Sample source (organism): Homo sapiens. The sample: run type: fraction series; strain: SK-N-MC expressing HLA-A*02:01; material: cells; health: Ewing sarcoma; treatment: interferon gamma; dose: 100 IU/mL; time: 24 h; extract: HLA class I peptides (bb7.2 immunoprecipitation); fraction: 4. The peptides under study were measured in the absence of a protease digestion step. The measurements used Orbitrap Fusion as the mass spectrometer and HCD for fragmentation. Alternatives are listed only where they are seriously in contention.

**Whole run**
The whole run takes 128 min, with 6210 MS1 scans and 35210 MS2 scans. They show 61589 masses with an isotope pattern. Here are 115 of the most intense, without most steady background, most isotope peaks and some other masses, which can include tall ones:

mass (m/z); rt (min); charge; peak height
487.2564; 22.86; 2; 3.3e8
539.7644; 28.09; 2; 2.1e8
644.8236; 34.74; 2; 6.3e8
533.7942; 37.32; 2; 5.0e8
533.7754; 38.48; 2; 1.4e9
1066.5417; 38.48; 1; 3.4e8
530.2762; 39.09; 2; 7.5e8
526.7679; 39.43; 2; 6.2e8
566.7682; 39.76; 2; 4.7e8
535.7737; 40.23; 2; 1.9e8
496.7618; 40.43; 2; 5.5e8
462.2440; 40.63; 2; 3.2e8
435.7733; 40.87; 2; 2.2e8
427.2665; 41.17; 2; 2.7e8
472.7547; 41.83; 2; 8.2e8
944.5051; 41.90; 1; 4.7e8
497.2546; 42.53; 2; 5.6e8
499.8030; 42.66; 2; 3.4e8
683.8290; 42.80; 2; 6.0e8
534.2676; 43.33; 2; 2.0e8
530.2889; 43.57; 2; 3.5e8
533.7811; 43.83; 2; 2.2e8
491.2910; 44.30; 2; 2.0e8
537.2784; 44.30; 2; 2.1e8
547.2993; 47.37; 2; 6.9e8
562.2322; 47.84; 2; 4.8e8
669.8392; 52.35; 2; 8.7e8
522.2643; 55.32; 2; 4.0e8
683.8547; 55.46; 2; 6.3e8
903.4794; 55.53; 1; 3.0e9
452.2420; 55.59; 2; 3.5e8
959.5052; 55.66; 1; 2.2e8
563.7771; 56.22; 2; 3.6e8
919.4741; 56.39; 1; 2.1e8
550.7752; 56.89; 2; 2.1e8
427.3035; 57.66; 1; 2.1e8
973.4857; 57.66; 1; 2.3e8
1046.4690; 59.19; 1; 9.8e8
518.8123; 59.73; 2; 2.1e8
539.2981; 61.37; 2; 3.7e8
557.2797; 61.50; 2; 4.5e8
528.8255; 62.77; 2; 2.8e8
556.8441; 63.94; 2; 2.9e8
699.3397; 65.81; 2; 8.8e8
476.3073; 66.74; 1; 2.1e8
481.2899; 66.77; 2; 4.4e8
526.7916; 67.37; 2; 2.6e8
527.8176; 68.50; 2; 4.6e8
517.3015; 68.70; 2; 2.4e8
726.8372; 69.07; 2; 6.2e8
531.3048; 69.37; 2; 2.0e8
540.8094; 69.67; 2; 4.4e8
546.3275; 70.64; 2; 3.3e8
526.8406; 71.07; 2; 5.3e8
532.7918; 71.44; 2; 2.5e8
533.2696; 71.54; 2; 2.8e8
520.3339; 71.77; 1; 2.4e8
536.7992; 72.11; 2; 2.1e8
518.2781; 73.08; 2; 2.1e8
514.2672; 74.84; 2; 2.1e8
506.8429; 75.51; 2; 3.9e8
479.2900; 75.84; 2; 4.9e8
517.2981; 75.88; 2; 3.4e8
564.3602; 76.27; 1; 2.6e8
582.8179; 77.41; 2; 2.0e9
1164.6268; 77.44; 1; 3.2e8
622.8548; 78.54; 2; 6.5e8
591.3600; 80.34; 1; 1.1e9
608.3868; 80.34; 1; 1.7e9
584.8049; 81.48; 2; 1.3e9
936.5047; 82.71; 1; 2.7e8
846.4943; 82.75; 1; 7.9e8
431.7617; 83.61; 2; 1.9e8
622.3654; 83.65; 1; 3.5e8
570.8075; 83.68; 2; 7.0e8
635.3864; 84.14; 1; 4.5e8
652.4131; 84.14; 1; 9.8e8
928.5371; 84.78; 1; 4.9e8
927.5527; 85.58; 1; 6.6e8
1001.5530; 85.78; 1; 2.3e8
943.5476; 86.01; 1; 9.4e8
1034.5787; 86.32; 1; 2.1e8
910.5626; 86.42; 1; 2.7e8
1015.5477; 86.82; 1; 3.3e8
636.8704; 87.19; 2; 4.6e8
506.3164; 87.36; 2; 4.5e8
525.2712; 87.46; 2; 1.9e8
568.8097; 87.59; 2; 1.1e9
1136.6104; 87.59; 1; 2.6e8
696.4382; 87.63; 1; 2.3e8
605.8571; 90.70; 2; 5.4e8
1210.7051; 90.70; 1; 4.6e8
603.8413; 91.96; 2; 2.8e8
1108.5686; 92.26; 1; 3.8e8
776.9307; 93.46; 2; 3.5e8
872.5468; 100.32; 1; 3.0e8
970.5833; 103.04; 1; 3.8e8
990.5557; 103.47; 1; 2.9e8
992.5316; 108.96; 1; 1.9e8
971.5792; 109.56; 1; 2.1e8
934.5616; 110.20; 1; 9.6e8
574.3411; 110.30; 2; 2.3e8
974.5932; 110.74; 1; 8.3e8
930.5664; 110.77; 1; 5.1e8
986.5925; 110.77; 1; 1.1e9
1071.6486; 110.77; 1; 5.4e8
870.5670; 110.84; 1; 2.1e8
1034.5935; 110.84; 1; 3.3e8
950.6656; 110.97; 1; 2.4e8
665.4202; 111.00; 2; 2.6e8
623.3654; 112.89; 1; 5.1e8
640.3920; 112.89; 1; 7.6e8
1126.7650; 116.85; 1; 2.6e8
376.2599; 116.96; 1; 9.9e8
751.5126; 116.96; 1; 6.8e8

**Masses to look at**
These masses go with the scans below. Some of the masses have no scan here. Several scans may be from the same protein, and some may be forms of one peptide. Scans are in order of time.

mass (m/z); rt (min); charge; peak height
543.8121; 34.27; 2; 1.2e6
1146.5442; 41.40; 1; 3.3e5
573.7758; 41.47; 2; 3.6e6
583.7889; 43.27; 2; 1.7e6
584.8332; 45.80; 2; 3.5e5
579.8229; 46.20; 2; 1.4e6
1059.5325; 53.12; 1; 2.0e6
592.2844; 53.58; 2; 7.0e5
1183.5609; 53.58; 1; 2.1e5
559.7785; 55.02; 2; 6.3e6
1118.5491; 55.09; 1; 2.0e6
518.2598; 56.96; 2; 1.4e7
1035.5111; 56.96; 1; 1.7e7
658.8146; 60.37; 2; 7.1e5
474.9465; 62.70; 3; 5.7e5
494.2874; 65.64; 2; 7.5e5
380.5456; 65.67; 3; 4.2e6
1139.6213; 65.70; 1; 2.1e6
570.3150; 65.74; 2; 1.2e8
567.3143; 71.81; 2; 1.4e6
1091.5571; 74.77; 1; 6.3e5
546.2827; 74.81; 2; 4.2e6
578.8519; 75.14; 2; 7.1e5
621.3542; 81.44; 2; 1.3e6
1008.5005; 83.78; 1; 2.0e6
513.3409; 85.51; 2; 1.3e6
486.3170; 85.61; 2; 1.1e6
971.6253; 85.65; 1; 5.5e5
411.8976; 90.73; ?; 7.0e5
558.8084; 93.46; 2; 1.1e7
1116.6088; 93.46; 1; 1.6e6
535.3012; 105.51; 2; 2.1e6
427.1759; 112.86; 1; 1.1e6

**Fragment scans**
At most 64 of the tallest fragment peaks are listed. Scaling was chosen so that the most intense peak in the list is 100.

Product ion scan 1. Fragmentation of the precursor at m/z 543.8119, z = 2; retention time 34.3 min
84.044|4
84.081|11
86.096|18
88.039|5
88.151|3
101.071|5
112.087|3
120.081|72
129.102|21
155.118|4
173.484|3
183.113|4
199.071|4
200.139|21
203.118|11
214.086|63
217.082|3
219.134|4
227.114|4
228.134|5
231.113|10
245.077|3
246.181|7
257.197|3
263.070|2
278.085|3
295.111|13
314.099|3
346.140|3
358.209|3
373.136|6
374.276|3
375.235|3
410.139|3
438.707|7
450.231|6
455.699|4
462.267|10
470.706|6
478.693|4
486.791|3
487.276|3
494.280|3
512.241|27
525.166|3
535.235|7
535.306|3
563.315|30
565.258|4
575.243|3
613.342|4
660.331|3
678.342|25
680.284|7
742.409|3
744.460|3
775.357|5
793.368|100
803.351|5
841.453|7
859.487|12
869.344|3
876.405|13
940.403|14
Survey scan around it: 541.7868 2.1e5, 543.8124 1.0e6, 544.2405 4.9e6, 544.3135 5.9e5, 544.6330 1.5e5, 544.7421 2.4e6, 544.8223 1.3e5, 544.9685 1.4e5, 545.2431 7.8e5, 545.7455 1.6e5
Interpreted peaks:
246.181	y2
374.276	y3
744.460	y6
859.487	y7
486.791	y8^2
228.134	b2
200.139	a2
84.044	immonium E-H2O
84.081	immonium K-NH3
86.096	immonium L/I
88.039	immonium D
101.071	immonium Q
Call: NLDEQIKKV [90%]
Probable second peptide in the scan: FM(+15.99)DDTSRSI [z=2] - y2 219.134, b2 295.111, y3 375.235, b3 410.139, y4 462.267, b4 525.166, y5 563.315, y6 678.342, y7 793.368, b7 869.344, y8 940.403

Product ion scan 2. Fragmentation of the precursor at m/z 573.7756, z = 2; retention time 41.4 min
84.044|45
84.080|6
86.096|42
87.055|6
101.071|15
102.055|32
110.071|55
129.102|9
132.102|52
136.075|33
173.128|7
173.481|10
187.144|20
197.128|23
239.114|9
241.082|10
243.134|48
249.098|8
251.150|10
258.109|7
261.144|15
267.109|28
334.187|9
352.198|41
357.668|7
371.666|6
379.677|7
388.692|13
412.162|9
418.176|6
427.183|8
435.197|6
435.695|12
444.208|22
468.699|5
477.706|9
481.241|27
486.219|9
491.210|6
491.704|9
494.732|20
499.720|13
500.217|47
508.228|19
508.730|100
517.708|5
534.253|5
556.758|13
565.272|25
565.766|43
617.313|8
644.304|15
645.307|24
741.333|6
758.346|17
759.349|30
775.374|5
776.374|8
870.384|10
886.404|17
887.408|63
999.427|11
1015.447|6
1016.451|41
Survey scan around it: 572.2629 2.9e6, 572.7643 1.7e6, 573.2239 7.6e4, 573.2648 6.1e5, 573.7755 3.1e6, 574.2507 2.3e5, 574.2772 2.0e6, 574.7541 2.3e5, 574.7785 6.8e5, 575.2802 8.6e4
Interpreted peaks:
132.102	y1
261.144	y2
352.198	b3
481.241	b4
644.304	b5
758.346	b6
379.677	b6^2
886.404	b7
1015.447	b8
508.228	b8^2
243.134	y2-H2O
486.219	y4-NH3
197.128	b2-H2O
334.187	b3-H2O
435.197	b7-NH3^2
187.144	a2
239.114	internal HE-CO
249.098	internal HE-H2O
251.150	internal LH
258.109	internal QE
267.109	internal HE
84.044	immonium E-H2O
86.096	immonium L/I
87.055	immonium N
101.071	immonium Q
102.055	immonium E
110.071	immonium H
136.075	immonium Y
Call: TLHEYNQEL [99%]

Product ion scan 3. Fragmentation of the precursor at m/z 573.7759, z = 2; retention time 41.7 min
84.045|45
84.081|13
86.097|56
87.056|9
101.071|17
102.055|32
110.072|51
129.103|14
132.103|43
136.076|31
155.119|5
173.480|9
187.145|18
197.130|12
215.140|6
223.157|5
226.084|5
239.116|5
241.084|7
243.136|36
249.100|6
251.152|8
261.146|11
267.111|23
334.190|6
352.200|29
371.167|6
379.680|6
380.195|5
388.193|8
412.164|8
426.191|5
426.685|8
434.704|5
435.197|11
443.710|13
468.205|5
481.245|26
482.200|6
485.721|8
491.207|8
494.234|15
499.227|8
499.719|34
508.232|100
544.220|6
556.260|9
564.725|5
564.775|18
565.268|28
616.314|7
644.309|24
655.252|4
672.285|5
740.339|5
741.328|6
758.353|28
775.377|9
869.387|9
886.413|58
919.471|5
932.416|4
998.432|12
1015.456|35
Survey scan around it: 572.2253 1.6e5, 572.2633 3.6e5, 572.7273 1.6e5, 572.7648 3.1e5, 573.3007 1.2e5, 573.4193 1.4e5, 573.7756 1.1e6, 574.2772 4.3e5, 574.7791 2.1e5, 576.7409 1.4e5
The same precursor as scan 2 and at about the same time. Recurring here: scan 2's b5, b6, b6^2, b7, b8, b8^2, y1 and y2.
Interpreted peaks:
132.103	y1
261.146	y2
932.416	y7
215.140	b2
352.200	b3
481.245	b4
644.309	b5
758.353	b6
379.680	b6^2
886.413	b7
443.710	b7^2
1015.456	b8
508.232	b8^2
243.136	y2-H2O
197.130	b2-H2O
334.190	b3-H2O
740.339	b6-H2O
741.328	b6-NH3
371.167	b6-NH3^2
869.387	b7-NH3
434.704	b7-H2O^2
435.197	b7-NH3^2
998.432	b8-NH3
499.227	b8-H2O^2
499.719	b8-NH3^2
187.145	a2
616.314	a5
564.775	precursor-H2O^2
565.268	precursor-NH3^2
223.157	internal LH-CO
239.116	internal HE-CO
249.100	internal HE-H2O
251.152	internal LH
267.111	internal HE
380.195	internal LHE
544.220	internal HEYN
84.045	immonium E-H2O
86.097	immonium L/I
87.056	immonium N
101.071	immonium Q
102.055	immonium E
110.072	immonium H
136.076	immonium Y
Call: TLHEYNQEL [99%]

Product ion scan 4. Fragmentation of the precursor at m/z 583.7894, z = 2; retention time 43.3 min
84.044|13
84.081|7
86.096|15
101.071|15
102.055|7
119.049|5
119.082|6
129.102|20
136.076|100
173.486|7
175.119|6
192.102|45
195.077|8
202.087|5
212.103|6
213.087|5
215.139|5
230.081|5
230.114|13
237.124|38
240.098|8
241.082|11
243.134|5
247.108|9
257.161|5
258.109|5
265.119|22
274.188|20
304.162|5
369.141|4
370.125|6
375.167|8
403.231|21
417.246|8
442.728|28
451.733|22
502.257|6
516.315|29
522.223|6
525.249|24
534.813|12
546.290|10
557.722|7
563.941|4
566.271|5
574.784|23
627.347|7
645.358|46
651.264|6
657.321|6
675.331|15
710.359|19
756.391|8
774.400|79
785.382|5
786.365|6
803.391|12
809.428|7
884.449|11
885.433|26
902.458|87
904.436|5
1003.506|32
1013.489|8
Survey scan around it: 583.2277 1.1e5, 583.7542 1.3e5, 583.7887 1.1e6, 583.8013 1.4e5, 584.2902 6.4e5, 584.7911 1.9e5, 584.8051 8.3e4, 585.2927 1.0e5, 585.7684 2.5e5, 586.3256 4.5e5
Interpreted peaks:
274.188	y2
403.231	y3
516.315	y4
645.358	y5
774.400	y6
902.458	y7
451.733	y7^2
1003.506	y8
502.257	y8^2
265.119	b2
522.223	b4
651.264	b5
525.249	b8^2
257.161	y2-NH3
627.347	y5-H2O
756.391	y6-H2O
884.449	y7-H2O
885.433	y7-NH3
442.728	y7-H2O^2
247.108	b2-H2O
375.167	b3-H2O
237.124	a2
574.784	precursor-H2O^2
212.103	internal TQ-H2O
215.139	internal EL-CO
230.114	internal TQ
240.098	internal QE-H2O
243.134	internal EL
258.109	internal QE
84.044	immonium E-H2O
86.096	immonium L/I
101.071	immonium Q
102.055	immonium E
136.076	immonium Y
Call: YTQEELERV [99%]

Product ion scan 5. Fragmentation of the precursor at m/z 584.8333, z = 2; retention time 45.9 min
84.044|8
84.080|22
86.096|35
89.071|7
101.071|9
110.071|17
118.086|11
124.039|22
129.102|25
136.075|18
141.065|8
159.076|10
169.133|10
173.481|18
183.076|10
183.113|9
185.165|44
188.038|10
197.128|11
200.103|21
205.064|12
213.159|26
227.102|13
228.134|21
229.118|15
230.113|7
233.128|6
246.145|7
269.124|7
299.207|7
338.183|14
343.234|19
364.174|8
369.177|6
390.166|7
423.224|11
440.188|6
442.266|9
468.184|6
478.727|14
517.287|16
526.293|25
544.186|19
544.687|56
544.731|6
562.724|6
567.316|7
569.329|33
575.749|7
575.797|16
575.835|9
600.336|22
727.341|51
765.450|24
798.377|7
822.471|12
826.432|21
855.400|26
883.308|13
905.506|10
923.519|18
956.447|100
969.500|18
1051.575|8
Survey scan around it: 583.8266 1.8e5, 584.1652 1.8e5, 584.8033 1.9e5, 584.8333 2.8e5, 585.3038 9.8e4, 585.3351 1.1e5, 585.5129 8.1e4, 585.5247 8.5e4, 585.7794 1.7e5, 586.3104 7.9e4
Interpreted peaks:
118.086	y1
246.145	y2
600.336	y6
826.432	y8
343.234	b3
569.329	b5
765.450	b7
822.471	b8
923.519	b9
1051.575	b10
526.293	b10^2
228.134	y2-H2O
229.118	y2-NH3
905.506	b9-H2O
517.287	b10-H2O^2
423.224	internal PEPV
84.044	immonium E-H2O
84.080	immonium K-NH3
86.096	immonium L/I
101.071	immonium Q
Call: KTLPEPVGTQV [99%]

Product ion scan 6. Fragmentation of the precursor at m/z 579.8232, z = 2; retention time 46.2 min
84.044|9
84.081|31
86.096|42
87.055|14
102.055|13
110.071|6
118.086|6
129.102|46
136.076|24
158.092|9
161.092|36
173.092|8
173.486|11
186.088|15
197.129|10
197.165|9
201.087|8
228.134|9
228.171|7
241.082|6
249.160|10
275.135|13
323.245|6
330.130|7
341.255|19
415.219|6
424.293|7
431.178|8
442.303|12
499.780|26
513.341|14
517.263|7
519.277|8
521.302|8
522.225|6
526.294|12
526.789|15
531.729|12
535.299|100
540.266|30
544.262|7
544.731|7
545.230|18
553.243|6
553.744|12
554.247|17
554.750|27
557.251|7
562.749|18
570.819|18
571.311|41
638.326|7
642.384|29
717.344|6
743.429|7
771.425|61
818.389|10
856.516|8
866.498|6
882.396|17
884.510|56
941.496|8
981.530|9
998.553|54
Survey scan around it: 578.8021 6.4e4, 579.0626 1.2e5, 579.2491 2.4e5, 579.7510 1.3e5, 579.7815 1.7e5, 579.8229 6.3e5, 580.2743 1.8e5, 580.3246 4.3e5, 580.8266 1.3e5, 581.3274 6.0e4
Interpreted peaks:
161.092	y2
275.135	y3
517.263	y5
717.344	y7
818.389	y8
228.171	b2
341.255	b3
442.303	b4
513.341	b5
642.384	b6
771.425	b7
884.510	b8
998.553	b9
499.780	b9^2
535.299	b10^2
323.245	b3-H2O
424.293	b4-H2O
866.498	b8-H2O
981.530	b9-NH3
526.294	b10-H2O^2
526.789	b10-NH3^2
743.429	a7
856.516	a8
570.819	precursor-H2O^2
571.311	precursor-NH3^2
158.092	internal NA-CO
173.092	internal TA
186.088	internal NA
201.087	internal AE
228.134	internal LN
330.130	internal AEE
415.219	internal LTAE
431.178	internal TAEE
84.044	immonium E-H2O
84.081	immonium K-NH3
86.096	immonium L/I
87.055	immonium N
102.055	immonium E
Call: KVLTAEELNAA [99%]

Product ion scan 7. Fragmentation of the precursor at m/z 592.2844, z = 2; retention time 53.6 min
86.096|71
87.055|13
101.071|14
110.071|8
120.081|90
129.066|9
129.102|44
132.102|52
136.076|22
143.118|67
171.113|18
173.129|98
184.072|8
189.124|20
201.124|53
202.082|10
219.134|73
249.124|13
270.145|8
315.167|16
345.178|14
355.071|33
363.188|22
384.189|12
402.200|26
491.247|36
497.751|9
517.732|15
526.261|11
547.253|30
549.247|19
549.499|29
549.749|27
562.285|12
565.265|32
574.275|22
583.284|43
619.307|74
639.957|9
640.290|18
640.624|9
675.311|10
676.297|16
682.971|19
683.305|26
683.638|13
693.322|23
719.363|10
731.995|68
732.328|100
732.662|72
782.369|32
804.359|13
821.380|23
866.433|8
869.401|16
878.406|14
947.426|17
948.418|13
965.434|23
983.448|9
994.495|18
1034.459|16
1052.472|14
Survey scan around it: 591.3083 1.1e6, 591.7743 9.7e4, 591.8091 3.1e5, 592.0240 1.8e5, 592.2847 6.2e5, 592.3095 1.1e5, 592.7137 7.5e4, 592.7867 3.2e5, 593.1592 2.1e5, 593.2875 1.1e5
Interpreted peaks:
132.102	y1
219.134	y2
363.188	y4
491.247	y5
562.285	y6
619.307	y7
782.369	y8
869.401	y9
983.448	y10
201.124	b2
315.167	b3
402.200	b4
565.265	b5
693.322	b7
821.380	b8
878.406	b9
965.434	b10
1052.472	b11
345.178	y4-H2O
384.189	b4-H2O
547.253	b5-H2O
675.311	b7-H2O
676.297	b7-NH3
804.359	b8-NH3
947.426	b10-H2O
1034.459	b11-H2O
173.129	a2
583.284	precursor-H2O^2
129.066	internal GA
184.072	internal NS-H2O
202.082	internal NS
86.096	immonium L/I
87.055	immonium N
101.071	immonium Q
136.076	immonium Y
Call: SLNSYGAQGSSL [99%]

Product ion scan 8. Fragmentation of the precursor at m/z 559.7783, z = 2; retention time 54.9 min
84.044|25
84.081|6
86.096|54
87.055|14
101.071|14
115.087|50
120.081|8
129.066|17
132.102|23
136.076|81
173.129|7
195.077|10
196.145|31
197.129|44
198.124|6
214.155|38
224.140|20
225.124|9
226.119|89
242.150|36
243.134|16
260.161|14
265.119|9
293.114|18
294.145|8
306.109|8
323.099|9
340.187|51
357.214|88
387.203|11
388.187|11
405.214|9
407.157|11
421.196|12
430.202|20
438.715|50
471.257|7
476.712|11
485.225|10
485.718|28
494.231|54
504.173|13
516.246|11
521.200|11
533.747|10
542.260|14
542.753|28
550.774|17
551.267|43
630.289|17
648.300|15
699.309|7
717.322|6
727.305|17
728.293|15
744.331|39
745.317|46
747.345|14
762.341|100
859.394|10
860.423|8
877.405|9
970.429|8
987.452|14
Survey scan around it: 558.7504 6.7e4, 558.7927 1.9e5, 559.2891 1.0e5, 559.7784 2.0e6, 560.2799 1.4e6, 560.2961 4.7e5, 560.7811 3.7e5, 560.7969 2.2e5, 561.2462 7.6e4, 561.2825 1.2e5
Interpreted peaks:
132.102	y1
260.161	y2
357.214	y3
471.257	y4
877.405	y7
242.150	b2
405.214	b3
648.300	b5
762.341	b6
859.394	b7
987.452	b8
243.134	y2-NH3
340.187	y3-NH3
224.140	b2-H2O
225.124	b2-NH3
387.203	b3-H2O
388.187	b3-NH3
516.246	b4-H2O
630.289	b5-H2O
744.331	b6-H2O
745.317	b6-NH3
970.429	b8-NH3
101.071	a1
214.155	a2
550.774	precursor-H2O^2
551.267	precursor-NH3^2
198.124	internal PQ-CO
226.119	internal PQ
265.119	internal YE-CO
293.114	internal YE
407.157	internal YEN
521.200	internal YENN
84.044	immonium E-H2O
86.096	immonium L/I
87.055	immonium N
136.076	immonium Y
Call: QIYENNPQL [99%]

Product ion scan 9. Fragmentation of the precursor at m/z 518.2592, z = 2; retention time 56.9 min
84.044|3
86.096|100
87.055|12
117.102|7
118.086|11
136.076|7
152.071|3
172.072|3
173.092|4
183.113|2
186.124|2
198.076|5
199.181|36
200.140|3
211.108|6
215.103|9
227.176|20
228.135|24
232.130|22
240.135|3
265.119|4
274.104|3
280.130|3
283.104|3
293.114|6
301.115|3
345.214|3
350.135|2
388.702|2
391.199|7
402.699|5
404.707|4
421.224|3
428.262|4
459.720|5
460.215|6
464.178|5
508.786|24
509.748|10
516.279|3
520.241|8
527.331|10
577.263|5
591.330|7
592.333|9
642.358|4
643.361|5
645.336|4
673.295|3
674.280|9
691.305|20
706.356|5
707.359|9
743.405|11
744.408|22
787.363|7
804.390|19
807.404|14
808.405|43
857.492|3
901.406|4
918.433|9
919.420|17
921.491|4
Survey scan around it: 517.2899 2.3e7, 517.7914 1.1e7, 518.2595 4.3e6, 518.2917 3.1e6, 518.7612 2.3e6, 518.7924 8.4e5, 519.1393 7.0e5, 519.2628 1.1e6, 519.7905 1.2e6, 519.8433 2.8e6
Interpreted peaks:
118.086	y1
232.130	y2
345.214	y3
516.279	y5
228.135	b2
391.199	b3
520.241	b4
577.263	b5
691.305	b6
804.390	b7
918.433	b8
215.103	y2-NH3
919.420	y8-NH3
211.108	b2-NH3
673.295	b6-H2O
674.280	b6-NH3
787.363	b7-NH3
901.406	b8-NH3
200.140	a2
509.748	precursor-NH3^2
172.072	internal GN
265.119	internal YE-CO
283.104	internal EGN-H2O
293.114	internal YE
301.115	internal EGN
350.135	internal YEG
464.178	internal YEGN
84.044	immonium E-H2O
86.096	immonium L/I
87.055	immonium N
136.076	immonium Y
Call: VQYEGNINV [99%]

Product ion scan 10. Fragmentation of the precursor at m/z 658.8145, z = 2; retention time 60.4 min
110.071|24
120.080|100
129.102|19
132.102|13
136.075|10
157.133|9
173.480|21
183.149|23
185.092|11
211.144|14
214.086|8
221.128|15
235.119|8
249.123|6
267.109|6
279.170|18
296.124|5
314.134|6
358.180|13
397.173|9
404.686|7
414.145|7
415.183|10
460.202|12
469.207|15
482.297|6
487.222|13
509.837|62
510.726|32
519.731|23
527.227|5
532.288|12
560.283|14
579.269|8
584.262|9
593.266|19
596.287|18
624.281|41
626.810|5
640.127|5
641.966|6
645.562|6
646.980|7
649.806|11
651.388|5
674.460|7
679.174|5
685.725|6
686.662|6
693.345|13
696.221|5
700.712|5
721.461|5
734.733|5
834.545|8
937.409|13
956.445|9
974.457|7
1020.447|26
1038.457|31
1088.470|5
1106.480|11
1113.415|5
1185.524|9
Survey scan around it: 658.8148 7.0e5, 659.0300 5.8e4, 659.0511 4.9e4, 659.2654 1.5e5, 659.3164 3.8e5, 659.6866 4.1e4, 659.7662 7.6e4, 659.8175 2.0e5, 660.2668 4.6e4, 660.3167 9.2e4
Interpreted peaks:
132.102	y1
279.170	y2
596.287	y5
693.345	y6
1106.480	y9
211.144	b2
358.180	b3
487.222	b4
624.281	b5
404.686	b7^2
937.409	b8
469.207	b8^2
1038.457	b9
519.731	b9^2
1185.524	b10
593.266	b10^2
1088.470	y9-H2O
560.283	b5-CH4SO
460.202	b8-H2O^2
974.457	b9-CH4SO
1020.447	b9-H2O
510.726	b9-H2O^2
584.262	b10-H2O^2
183.149	a2
626.810	precursor-CH4SO^2
649.806	precursor-H2O^2
185.092	internal PS
221.128	internal TF-CO
235.119	internal HP
249.123	internal TF
267.109	internal EH
296.124	internal PSE-H2O
314.134	internal PSE
414.145	internal M(+15.99)EH
415.183	internal PSET
527.227	internal LM(+15.99)EH
110.071	immonium H
120.080	immonium F
Call: PLM(+15.99)EHPSETFL [99%]

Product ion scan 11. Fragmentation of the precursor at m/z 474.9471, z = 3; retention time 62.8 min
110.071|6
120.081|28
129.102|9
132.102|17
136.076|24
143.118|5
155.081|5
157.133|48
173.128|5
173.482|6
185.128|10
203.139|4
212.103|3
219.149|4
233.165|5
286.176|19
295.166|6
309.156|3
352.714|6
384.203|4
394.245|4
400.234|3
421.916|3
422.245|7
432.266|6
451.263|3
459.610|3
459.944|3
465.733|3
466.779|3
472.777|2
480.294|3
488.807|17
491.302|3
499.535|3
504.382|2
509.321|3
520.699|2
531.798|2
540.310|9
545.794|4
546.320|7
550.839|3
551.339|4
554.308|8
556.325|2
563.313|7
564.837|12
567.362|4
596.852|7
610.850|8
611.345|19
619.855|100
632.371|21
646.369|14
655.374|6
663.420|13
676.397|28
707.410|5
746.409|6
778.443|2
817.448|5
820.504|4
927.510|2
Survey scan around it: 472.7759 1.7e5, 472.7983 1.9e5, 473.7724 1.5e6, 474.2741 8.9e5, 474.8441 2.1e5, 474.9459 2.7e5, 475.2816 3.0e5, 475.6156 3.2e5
Interpreted peaks:
132.102	y1
295.166	y2
820.504	y6
488.807	y7^2
546.320	y8^2
619.855	y9^2
676.397	y10^2
451.263	y10^3
185.128	b2
564.837	b9^2
646.369	b10^2
480.294	y7-NH3^2
610.850	y9-H2O^2
611.345	y9-NH3^2
556.325	b9-NH3^2
157.133	a2
120.081	immonium F
136.076	immonium Y
Call: ALFDRKRLQYL [99%]

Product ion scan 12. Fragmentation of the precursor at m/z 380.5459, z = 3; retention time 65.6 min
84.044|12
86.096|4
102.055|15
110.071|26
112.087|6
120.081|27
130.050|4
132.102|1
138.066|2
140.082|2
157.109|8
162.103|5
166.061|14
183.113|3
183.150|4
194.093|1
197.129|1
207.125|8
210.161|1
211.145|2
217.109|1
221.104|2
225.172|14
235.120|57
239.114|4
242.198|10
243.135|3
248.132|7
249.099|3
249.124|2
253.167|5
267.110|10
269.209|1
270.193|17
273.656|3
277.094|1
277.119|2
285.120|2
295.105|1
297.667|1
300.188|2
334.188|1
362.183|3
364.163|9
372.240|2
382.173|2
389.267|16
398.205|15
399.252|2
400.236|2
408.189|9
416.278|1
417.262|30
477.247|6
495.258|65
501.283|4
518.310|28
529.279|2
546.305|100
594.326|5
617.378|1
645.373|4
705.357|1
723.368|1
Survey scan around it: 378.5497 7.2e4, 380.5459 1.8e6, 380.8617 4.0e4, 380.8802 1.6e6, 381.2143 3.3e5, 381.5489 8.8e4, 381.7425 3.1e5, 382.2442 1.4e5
Interpreted peaks:
132.102	y1
398.205	y3
495.258	y4
248.132	y4^2
594.326	y5
297.667	y5^2
723.368	y6
270.193	b2
417.262	b3
546.305	b4
273.656	b4^2
645.373	b5
243.135	y2-H2O
477.247	y4-H2O
705.357	y6-H2O
253.167	b2-NH3
399.252	b3-H2O
400.236	b3-NH3
529.279	b4-NH3
242.198	a2
389.267	a3
518.310	a4
617.378	a5
197.129	internal VP
207.125	internal PH-CO
235.120	internal PH
239.114	internal HE-CO
249.099	internal HE-H2O
249.124	internal FE-CO
267.110	internal HE
277.119	internal FE
334.188	internal VPH
364.163	internal PHE
84.044	immonium E-H2O
86.096	immonium L/I
102.055	immonium E
110.071	immonium H
112.087	immonium R-NH3
120.081	immonium F
Call: RLFEVPHEL [99%]

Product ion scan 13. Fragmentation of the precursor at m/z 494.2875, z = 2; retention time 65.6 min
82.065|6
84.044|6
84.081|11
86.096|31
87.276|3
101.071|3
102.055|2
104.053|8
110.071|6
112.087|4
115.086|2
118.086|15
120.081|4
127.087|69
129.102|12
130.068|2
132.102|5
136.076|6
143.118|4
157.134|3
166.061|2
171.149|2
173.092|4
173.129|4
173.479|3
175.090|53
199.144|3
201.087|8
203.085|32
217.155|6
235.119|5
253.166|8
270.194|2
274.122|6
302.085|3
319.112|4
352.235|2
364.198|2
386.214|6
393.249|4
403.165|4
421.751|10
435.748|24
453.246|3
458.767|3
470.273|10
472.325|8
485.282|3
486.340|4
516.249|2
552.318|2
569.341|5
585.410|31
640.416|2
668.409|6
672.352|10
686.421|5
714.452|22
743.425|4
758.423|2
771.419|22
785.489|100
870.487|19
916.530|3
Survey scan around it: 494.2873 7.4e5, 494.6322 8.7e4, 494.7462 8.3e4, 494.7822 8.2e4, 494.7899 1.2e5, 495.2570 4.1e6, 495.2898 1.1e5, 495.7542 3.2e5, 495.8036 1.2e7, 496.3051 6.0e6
Interpreted peaks:
118.086	y1
217.155	y2
472.325	y4
585.410	y5
714.452	y6
785.489	y7
393.249	y7^2
916.530	y8
458.767	y8^2
203.085	b2
274.122	b3
403.165	b4
516.249	b5
672.352	b6
771.419	b7
386.214	b7^2
870.487	b8
435.748	b8^2
199.144	y2-H2O
175.090	a2
743.425	a7
485.282	precursor-H2O^2
173.092	internal AE-CO
201.087	internal AE
270.194	internal LR
470.273	internal AELR
84.044	immonium E-H2O
86.096	immonium L/I
102.055	immonium E
104.053	immonium M
112.087	immonium R-NH3
Call: AMAELRVVV [99%]

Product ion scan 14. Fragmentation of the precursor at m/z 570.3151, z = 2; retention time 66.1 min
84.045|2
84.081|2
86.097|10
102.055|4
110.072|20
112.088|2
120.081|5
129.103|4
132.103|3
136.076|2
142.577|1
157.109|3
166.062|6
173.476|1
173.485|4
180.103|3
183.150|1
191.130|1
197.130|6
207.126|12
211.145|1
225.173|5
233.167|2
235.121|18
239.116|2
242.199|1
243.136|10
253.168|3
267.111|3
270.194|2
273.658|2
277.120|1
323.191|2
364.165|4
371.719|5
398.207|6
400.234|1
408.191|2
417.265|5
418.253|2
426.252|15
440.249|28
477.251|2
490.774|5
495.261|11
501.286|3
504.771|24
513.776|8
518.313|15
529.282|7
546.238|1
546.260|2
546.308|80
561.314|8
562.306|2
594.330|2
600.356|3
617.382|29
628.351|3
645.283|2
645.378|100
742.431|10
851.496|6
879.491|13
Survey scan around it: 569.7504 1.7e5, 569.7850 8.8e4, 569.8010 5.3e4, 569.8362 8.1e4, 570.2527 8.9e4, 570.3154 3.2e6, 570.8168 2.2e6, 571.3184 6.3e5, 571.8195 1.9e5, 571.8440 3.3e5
The same neutral mass as scan 12, at another charge and at about the same time. The peaks in common include scan 12's b3, b4, b4^2, b5, y1, y3, y4 and y5.
Interpreted peaks:
132.103	y1
398.207	y3
495.261	y4
594.330	y5
270.194	b2
417.265	b3
546.308	b4
273.658	b4^2
645.378	b5
323.191	b5^2
742.431	b6
371.719	b6^2
879.491	b7
440.249	b7^2
504.771	b8^2
243.136	y2-H2O
477.251	y4-H2O
253.168	b2-NH3
400.234	b3-NH3
529.282	b4-NH3
628.351	b5-NH3
242.199	a2
518.313	a4
617.382	a5
851.496	a7
561.314	precursor-H2O^2
197.130	internal VP
207.126	internal PH-CO
235.121	internal PH
239.116	internal HE-CO
267.111	internal HE
277.120	internal FE
364.165	internal PHE
84.045	immonium E-H2O
86.097	immonium L/I
102.055	immonium E
110.072	immonium H
112.088	immonium R-NH3
120.081	immonium F
Call: RLFEVPHEL [99%]

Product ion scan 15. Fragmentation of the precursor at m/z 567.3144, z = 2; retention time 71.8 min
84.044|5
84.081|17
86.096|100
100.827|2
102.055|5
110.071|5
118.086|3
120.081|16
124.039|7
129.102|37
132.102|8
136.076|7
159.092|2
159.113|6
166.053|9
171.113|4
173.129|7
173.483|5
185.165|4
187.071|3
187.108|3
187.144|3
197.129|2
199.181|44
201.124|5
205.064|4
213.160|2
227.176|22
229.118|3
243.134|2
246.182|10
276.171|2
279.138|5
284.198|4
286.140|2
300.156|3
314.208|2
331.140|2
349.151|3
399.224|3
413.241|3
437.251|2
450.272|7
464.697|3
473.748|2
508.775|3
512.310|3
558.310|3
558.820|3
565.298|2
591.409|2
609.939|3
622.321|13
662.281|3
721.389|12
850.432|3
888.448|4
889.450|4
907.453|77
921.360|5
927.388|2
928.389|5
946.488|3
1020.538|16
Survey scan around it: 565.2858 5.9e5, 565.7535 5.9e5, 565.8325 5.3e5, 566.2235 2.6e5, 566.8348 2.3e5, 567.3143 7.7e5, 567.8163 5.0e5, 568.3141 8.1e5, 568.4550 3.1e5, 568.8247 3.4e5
Interpreted peaks:
118.086	y1
246.182	y2
450.272	y4
565.298	y5
622.321	y6
721.389	y7
850.432	y8
907.453	y9
1020.538	y10
227.176	b2
284.198	b3
413.241	b4
512.310	b5
888.448	b9
508.775	b10^2
889.450	y9-H2O
199.181	a2
558.310	precursor-H2O^2
171.113	internal LG
187.071	internal GE
201.124	internal EV-CO
229.118	internal EV
276.171	internal FK
286.140	internal GEV
300.156	internal LGE
399.224	internal LGEV
84.044	immonium E-H2O
84.081	immonium K-NH3
86.096	immonium L/I
102.055	immonium E
120.081	immonium F
Call: ILGEVGDGFKV [99%]

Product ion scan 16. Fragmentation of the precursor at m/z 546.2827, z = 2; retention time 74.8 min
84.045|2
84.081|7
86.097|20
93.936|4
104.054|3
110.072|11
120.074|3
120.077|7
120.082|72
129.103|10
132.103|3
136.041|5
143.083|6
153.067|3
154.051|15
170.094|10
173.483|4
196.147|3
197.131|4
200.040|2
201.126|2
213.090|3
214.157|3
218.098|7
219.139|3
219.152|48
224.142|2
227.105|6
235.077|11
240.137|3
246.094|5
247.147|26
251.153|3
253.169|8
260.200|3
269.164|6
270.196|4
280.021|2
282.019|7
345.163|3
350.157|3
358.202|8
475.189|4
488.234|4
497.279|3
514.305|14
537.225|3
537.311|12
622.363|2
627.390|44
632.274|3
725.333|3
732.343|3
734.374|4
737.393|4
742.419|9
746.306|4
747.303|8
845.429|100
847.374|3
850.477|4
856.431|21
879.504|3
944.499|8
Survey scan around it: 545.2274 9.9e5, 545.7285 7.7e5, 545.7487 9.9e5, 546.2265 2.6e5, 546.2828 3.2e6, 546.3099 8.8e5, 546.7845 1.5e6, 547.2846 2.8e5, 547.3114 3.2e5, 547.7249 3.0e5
Interpreted peaks:
132.103	y1
358.202	y3
514.305	y4
627.390	y5
742.419	y6
845.429	y7
944.499	y8
247.147	b2
350.157	b3
734.374	b6
497.279	y4-NH3
219.152	a2
227.105	internal PE
270.196	internal IR
488.234	internal CDIR
84.045	immonium E-H2O
86.097	immonium L/I
120.082	immonium F
Call: FVCDIRPEI [99%]

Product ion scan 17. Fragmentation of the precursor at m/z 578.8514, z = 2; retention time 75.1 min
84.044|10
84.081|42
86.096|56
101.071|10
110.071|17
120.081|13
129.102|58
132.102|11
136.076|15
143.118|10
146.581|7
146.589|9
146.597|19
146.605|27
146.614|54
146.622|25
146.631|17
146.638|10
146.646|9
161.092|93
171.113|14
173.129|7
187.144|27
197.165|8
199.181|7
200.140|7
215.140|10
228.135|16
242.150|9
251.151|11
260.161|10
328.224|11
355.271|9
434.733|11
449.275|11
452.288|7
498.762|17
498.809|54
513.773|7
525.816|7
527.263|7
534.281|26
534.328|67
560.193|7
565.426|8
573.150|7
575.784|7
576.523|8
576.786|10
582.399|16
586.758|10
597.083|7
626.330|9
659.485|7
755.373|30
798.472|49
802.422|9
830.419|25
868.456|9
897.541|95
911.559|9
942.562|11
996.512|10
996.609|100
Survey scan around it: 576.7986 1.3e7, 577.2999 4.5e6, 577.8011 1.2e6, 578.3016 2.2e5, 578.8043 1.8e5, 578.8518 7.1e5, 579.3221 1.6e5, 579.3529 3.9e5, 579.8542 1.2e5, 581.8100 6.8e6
Interpreted peaks:
161.092	y2
260.161	y3
355.271	b3
582.399	b5
798.472	b7
897.541	b8
449.275	b8^2
996.609	b9
498.809	b9^2
534.328	b10^2
242.150	y3-H2O
452.288	b4-NH3
525.816	b10-NH3^2
143.118	internal VA-CO
171.113	internal VA
187.144	internal IT-CO
200.140	internal LN-CO
215.140	internal IT
228.135	internal LN
84.081	immonium K-NH3
86.096	immonium L/I
Call: KILNITDVVAA [99%]
Probable second peptide in the scan: HLFEVELQAA [z=2] - b2 251.151, b4 527.263, b5 626.330, b6 755.373, b7 868.456, b8 996.512

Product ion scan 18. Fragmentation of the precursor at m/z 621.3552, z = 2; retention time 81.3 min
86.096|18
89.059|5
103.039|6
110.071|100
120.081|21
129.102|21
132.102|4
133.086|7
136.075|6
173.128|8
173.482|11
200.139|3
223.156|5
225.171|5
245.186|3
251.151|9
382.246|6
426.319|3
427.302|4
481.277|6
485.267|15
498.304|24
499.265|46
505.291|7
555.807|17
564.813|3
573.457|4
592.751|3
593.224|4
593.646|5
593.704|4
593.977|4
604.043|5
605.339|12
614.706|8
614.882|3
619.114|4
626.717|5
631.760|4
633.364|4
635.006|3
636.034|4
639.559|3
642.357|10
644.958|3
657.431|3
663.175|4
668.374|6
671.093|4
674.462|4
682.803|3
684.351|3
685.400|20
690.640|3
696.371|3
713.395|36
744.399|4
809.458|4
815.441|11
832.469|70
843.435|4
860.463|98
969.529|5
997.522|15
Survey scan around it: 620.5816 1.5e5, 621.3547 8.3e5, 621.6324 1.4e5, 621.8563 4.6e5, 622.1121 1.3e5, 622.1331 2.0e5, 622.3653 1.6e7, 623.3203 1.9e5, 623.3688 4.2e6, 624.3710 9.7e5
Interpreted peaks:
132.102	y1
245.186	y2
382.246	y3
744.399	y7
498.304	b4
642.357	b6
713.395	b7
860.463	b8
997.522	b9
499.265	b9^2
555.807	b10^2
481.277	b4-NH3
696.371	b7-NH3
843.435	b8-NH3
685.400	a7
832.469	a8
969.529	a9
223.156	internal HL-CO
251.151	internal HL
86.096	immonium L/I
110.071	immonium H
120.081	immonium F
Call: RLLDSGAFHLL [95%]

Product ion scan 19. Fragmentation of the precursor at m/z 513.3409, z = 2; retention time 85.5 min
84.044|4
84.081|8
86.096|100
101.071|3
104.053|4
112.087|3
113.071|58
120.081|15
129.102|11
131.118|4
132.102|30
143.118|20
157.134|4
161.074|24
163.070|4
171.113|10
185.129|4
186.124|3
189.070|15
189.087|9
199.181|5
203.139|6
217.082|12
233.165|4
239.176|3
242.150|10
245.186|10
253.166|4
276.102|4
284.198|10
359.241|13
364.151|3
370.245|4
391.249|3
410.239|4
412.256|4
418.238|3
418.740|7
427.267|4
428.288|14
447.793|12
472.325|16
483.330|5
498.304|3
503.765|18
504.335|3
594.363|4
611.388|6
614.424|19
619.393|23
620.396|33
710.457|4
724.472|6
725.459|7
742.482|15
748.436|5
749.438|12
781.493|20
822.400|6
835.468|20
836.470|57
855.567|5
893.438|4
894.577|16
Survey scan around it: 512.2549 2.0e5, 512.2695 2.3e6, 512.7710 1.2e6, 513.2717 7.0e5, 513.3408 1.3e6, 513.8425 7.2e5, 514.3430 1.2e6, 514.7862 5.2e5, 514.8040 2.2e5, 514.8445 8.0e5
Interpreted peaks:
132.102	y1
245.186	y2
614.424	y6
742.482	y7
855.567	y8
428.288	y8^2
171.113	b2
284.198	b3
412.256	b4
710.457	b7
781.493	b8
391.249	b8^2
894.577	b9
447.793	b9^2
725.459	y7-NH3
143.118	a2
504.335	precursor-H2O^2
370.245	internal GKLA
427.267	internal LQGK
84.044	immonium Q-NH3
84.081	immonium K-NH3
86.096	immonium L/I
101.071	immonium Q
Call: GLLQGKLALL [99%]
Probable second peptide in the scan: GMSEFLRAL [z=2] - b2 189.070, y2 203.139, b3 276.102, y3 359.241, y4 472.325, y5 619.393, y6 748.436, y7 835.468

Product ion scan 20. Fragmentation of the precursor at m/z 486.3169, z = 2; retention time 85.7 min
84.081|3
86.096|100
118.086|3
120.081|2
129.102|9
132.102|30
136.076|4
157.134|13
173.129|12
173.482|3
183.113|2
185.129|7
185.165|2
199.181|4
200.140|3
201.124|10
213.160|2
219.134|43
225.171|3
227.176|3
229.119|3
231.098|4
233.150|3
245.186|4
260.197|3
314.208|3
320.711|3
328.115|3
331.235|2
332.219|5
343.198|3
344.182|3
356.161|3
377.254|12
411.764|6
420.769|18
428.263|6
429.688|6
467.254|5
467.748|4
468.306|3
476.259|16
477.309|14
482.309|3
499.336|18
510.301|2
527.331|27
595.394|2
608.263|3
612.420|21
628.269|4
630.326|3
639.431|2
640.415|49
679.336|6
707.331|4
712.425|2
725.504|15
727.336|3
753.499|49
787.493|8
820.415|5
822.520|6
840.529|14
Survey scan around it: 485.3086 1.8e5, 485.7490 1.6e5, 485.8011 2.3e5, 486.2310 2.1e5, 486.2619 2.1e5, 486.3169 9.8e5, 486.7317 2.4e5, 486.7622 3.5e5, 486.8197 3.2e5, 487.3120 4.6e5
Interpreted peaks:
132.102	y1
219.134	y2
332.219	y3
428.263	b4
527.331	b5
640.415	b6
320.711	b6^2
753.499	b7
377.254	b7^2
840.529	b8
420.769	b8^2
201.124	y2-H2O
314.208	y3-H2O
510.301	b5-NH3
822.520	b8-H2O
411.764	b8-H2O^2
499.336	a5
612.420	a6
725.504	a7
477.309	precursor-H2O^2
157.134	internal LA-CO
185.129	internal LA
185.165	internal VI-CO
199.181	internal IL-CO
213.160	internal VI
227.176	internal IL
86.096	immonium L/I
Call: RLASVILSL [90%]

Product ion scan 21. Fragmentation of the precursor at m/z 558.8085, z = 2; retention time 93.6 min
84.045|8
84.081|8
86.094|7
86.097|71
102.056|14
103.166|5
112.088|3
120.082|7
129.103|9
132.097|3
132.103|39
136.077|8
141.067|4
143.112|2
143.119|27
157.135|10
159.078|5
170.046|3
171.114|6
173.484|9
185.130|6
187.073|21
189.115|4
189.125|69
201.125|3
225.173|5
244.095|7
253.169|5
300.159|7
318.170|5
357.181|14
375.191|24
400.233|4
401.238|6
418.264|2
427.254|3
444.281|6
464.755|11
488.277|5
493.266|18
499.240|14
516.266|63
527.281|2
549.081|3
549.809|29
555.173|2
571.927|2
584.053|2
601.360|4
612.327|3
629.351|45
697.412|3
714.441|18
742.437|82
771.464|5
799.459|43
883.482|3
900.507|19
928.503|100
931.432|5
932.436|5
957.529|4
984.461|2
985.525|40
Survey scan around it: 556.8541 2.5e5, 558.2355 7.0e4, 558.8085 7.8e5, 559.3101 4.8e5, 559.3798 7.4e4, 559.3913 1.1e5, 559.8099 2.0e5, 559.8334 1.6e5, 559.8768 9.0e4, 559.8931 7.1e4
Interpreted peaks:
132.103	y1
189.125	y2
318.170	y3
375.191	y4
488.277	y5
601.360	y6
401.238	b3
516.266	b4
629.351	b5
742.437	b6
799.459	b7
400.233	b7^2
928.503	b8
464.755	b8^2
985.525	b9
493.266	b9^2
171.114	y2-H2O
300.159	y3-H2O
357.181	y4-H2O
253.169	b2-NH3
499.240	b4-NH3
612.327	b5-NH3
714.441	a6
771.464	a7
900.507	a8
957.529	a9
549.809	precursor-H2O^2
159.078	internal GE-CO
187.073	internal GE
244.095	internal GEG
84.045	immonium E-H2O
86.097	immonium L/I
102.056	immonium E
112.088	immonium R-NH3
Call: RLMDLLGEGL [99%]

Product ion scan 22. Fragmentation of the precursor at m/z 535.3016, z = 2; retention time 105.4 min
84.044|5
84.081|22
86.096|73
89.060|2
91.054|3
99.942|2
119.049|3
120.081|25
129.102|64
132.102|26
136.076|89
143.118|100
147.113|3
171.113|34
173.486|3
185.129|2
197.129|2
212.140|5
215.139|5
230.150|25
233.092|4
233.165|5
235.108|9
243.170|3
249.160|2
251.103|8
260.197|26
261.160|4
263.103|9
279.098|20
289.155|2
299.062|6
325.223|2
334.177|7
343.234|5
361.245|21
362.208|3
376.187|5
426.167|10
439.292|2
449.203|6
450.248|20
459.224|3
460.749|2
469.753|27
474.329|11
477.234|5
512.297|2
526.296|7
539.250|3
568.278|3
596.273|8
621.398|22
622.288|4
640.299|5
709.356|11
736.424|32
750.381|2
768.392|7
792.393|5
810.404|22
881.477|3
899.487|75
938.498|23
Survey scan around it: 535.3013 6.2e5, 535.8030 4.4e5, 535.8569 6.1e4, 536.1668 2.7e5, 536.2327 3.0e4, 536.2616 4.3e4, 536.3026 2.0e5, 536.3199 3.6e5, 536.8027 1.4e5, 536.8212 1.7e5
Interpreted peaks:
132.102	y1
260.197	y2
361.245	y3
474.329	y4
621.398	y5
736.424	y6
899.487	y7
450.248	y7^2
171.113	b2
334.177	b3
449.203	b4
596.273	b5
709.356	b6
810.404	b7
938.498	b8
469.753	b8^2
243.170	y2-NH3
343.234	y3-H2O
881.477	y7-H2O
792.393	b7-H2O
460.749	b8-H2O^2
143.118	a2
568.278	a5
526.296	precursor-H2O^2
197.129	internal LT-H2O
212.140	internal TK-H2O
215.139	internal LT
230.150	internal TK
233.165	internal FL-CO
235.108	internal DF-CO
251.103	internal YD-CO
261.160	internal FL
263.103	internal DF
279.098	internal YD
362.208	internal FLT
376.187	internal DFL
426.167	internal YDF
477.234	internal DFLT
539.250	internal LYDF
84.081	immonium K-NH3
86.096	immonium L/I
120.081	immonium F
136.076	immonium Y
Call: GLYDFLTKL [99%]

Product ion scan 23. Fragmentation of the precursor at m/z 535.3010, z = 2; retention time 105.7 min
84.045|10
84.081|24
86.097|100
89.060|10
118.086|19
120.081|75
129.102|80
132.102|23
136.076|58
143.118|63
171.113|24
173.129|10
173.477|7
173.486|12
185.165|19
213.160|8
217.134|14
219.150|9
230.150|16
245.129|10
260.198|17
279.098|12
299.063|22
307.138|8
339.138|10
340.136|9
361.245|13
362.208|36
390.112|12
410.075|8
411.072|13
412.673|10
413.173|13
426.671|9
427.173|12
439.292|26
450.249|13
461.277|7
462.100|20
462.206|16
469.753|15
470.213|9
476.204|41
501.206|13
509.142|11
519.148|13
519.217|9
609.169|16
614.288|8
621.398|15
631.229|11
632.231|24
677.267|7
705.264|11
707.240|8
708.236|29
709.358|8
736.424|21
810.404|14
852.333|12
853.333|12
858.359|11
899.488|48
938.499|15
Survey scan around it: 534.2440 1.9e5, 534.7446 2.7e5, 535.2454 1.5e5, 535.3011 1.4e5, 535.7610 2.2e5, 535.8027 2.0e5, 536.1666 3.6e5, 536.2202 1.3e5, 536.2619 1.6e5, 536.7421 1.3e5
The same precursor as scan 22 and at about the same time. Recurring here: that scan's b8^2, y1, y2, y3, y5, y6, y7 and y7^2.
Interpreted peaks:
132.102	y1
260.198	y2
361.245	y3
621.398	y5
736.424	y6
899.488	y7
450.249	y7^2
171.113	b2
709.358	b6
810.404	b7
938.499	b8
469.753	b8^2
143.118	a2
230.150	internal TK
279.098	internal YD
362.208	internal FLT
84.081	immonium K-NH3
86.097	immonium L/I
120.081	immonium F
136.076	immonium Y
Call: GLYDFLTKL [99%]

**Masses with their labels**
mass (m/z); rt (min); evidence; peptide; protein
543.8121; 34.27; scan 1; NLDEQIKKV; ACAD9
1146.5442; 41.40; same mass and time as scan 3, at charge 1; TLHEYNQEL; TENM1
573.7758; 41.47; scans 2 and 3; TLHEYNQEL; TENM1
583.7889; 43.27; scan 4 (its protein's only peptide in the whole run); YTQEELERV; IFT81 (rests on one peptide)
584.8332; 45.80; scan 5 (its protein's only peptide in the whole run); KTLPEPVGTQV; CIZ1 (rests on one peptide)
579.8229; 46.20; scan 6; KVLTAEELNAA; RARS1
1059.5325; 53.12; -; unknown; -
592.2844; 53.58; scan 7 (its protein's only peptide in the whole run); SLNSYGAQGSSL; RBM14 (rests on one peptide)
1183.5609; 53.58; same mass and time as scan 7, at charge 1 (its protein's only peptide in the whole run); SLNSYGAQGSSL; RBM14 (rests on one peptide)
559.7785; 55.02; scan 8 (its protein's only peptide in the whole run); QIYENNPQL; ANKIB1 (rests on one peptide)
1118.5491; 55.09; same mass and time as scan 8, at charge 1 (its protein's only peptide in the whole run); QIYENNPQL; ANKIB1 (rests on one peptide)
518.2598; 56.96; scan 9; VQYEGNINV; SLFN5
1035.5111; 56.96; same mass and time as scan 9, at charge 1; VQYEGNINV; SLFN5
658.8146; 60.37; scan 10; PLM(+15.99)EHPSETFL; NIPBL
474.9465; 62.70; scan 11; ALFDRKRLQYL; SLFN5
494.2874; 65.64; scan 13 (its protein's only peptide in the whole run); AMAELRVVV; CYP4F22 (rests on one peptide)
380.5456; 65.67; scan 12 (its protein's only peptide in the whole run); RLFEVPHEL; STARD13 (rests on one peptide)
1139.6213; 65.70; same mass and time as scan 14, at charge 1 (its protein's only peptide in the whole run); RLFEVPHEL; STARD13 (rests on one peptide)
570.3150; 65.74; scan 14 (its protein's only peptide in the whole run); RLFEVPHEL; STARD13 (rests on one peptide)
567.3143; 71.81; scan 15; ILGEVGDGFKV; ACAD9
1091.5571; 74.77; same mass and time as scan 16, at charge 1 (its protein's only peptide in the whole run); FVCDIRPEI; ATP6V1G1 (rests on one peptide)
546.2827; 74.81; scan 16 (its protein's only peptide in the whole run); FVCDIRPEI; ATP6V1G1 (rests on one peptide)
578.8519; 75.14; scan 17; KILNITDVVAA; NIPBL
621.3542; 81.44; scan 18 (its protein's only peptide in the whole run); RLLDSGAFHLL; MOCS3 (rests on one peptide)
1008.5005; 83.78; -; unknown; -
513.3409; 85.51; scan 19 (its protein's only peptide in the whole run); GLLQGKLALL; NQO2 (rests on one peptide)
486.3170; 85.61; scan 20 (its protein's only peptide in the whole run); RLASVILSL; OTUD7B (rests on one peptide)
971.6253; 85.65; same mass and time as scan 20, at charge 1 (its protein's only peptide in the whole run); RLASVILSL; OTUD7B (rests on one peptide)
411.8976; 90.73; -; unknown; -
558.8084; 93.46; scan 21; RLMDLLGEGL; RARS1
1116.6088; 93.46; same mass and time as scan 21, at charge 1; RLMDLLGEGL; RARS1
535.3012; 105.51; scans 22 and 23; GLYDFLTKL; TENM1
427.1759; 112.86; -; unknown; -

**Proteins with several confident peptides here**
- Scans 1 and 15: 2 peptides of Complex I assembly factor ACAD9, mitochondrial (ACAD9, Q9H845). These scans cover residues 285-295 and 593-601 of its 621 residues.
- Scans 2, 3, 22 and 23: 2 peptides of Teneurin-1 (TENM1, Q9UKZ4). These scans cover residues 45-53 and 2362-2370 of its 2725 residues.
- Scans 6 and 21: 2 peptides of Arginine--tRNA ligase, cytoplasmic (RARS1, P54136). These scans cover residues 461-470 and 484-494 of its 660 residues.
- Scans 9 and 11: 2 peptides of Schlafen family member 5 (SLFN5, Q08AF3). These scans cover residues 162-170 and 174-184 of its 891 residues.
- Scans 10 and 17: 2 peptides of Nipped-B-like protein (NIPBL, Q6KC79). These scans cover residues 1929-1939 and 2056-2066 of its 2804 residues.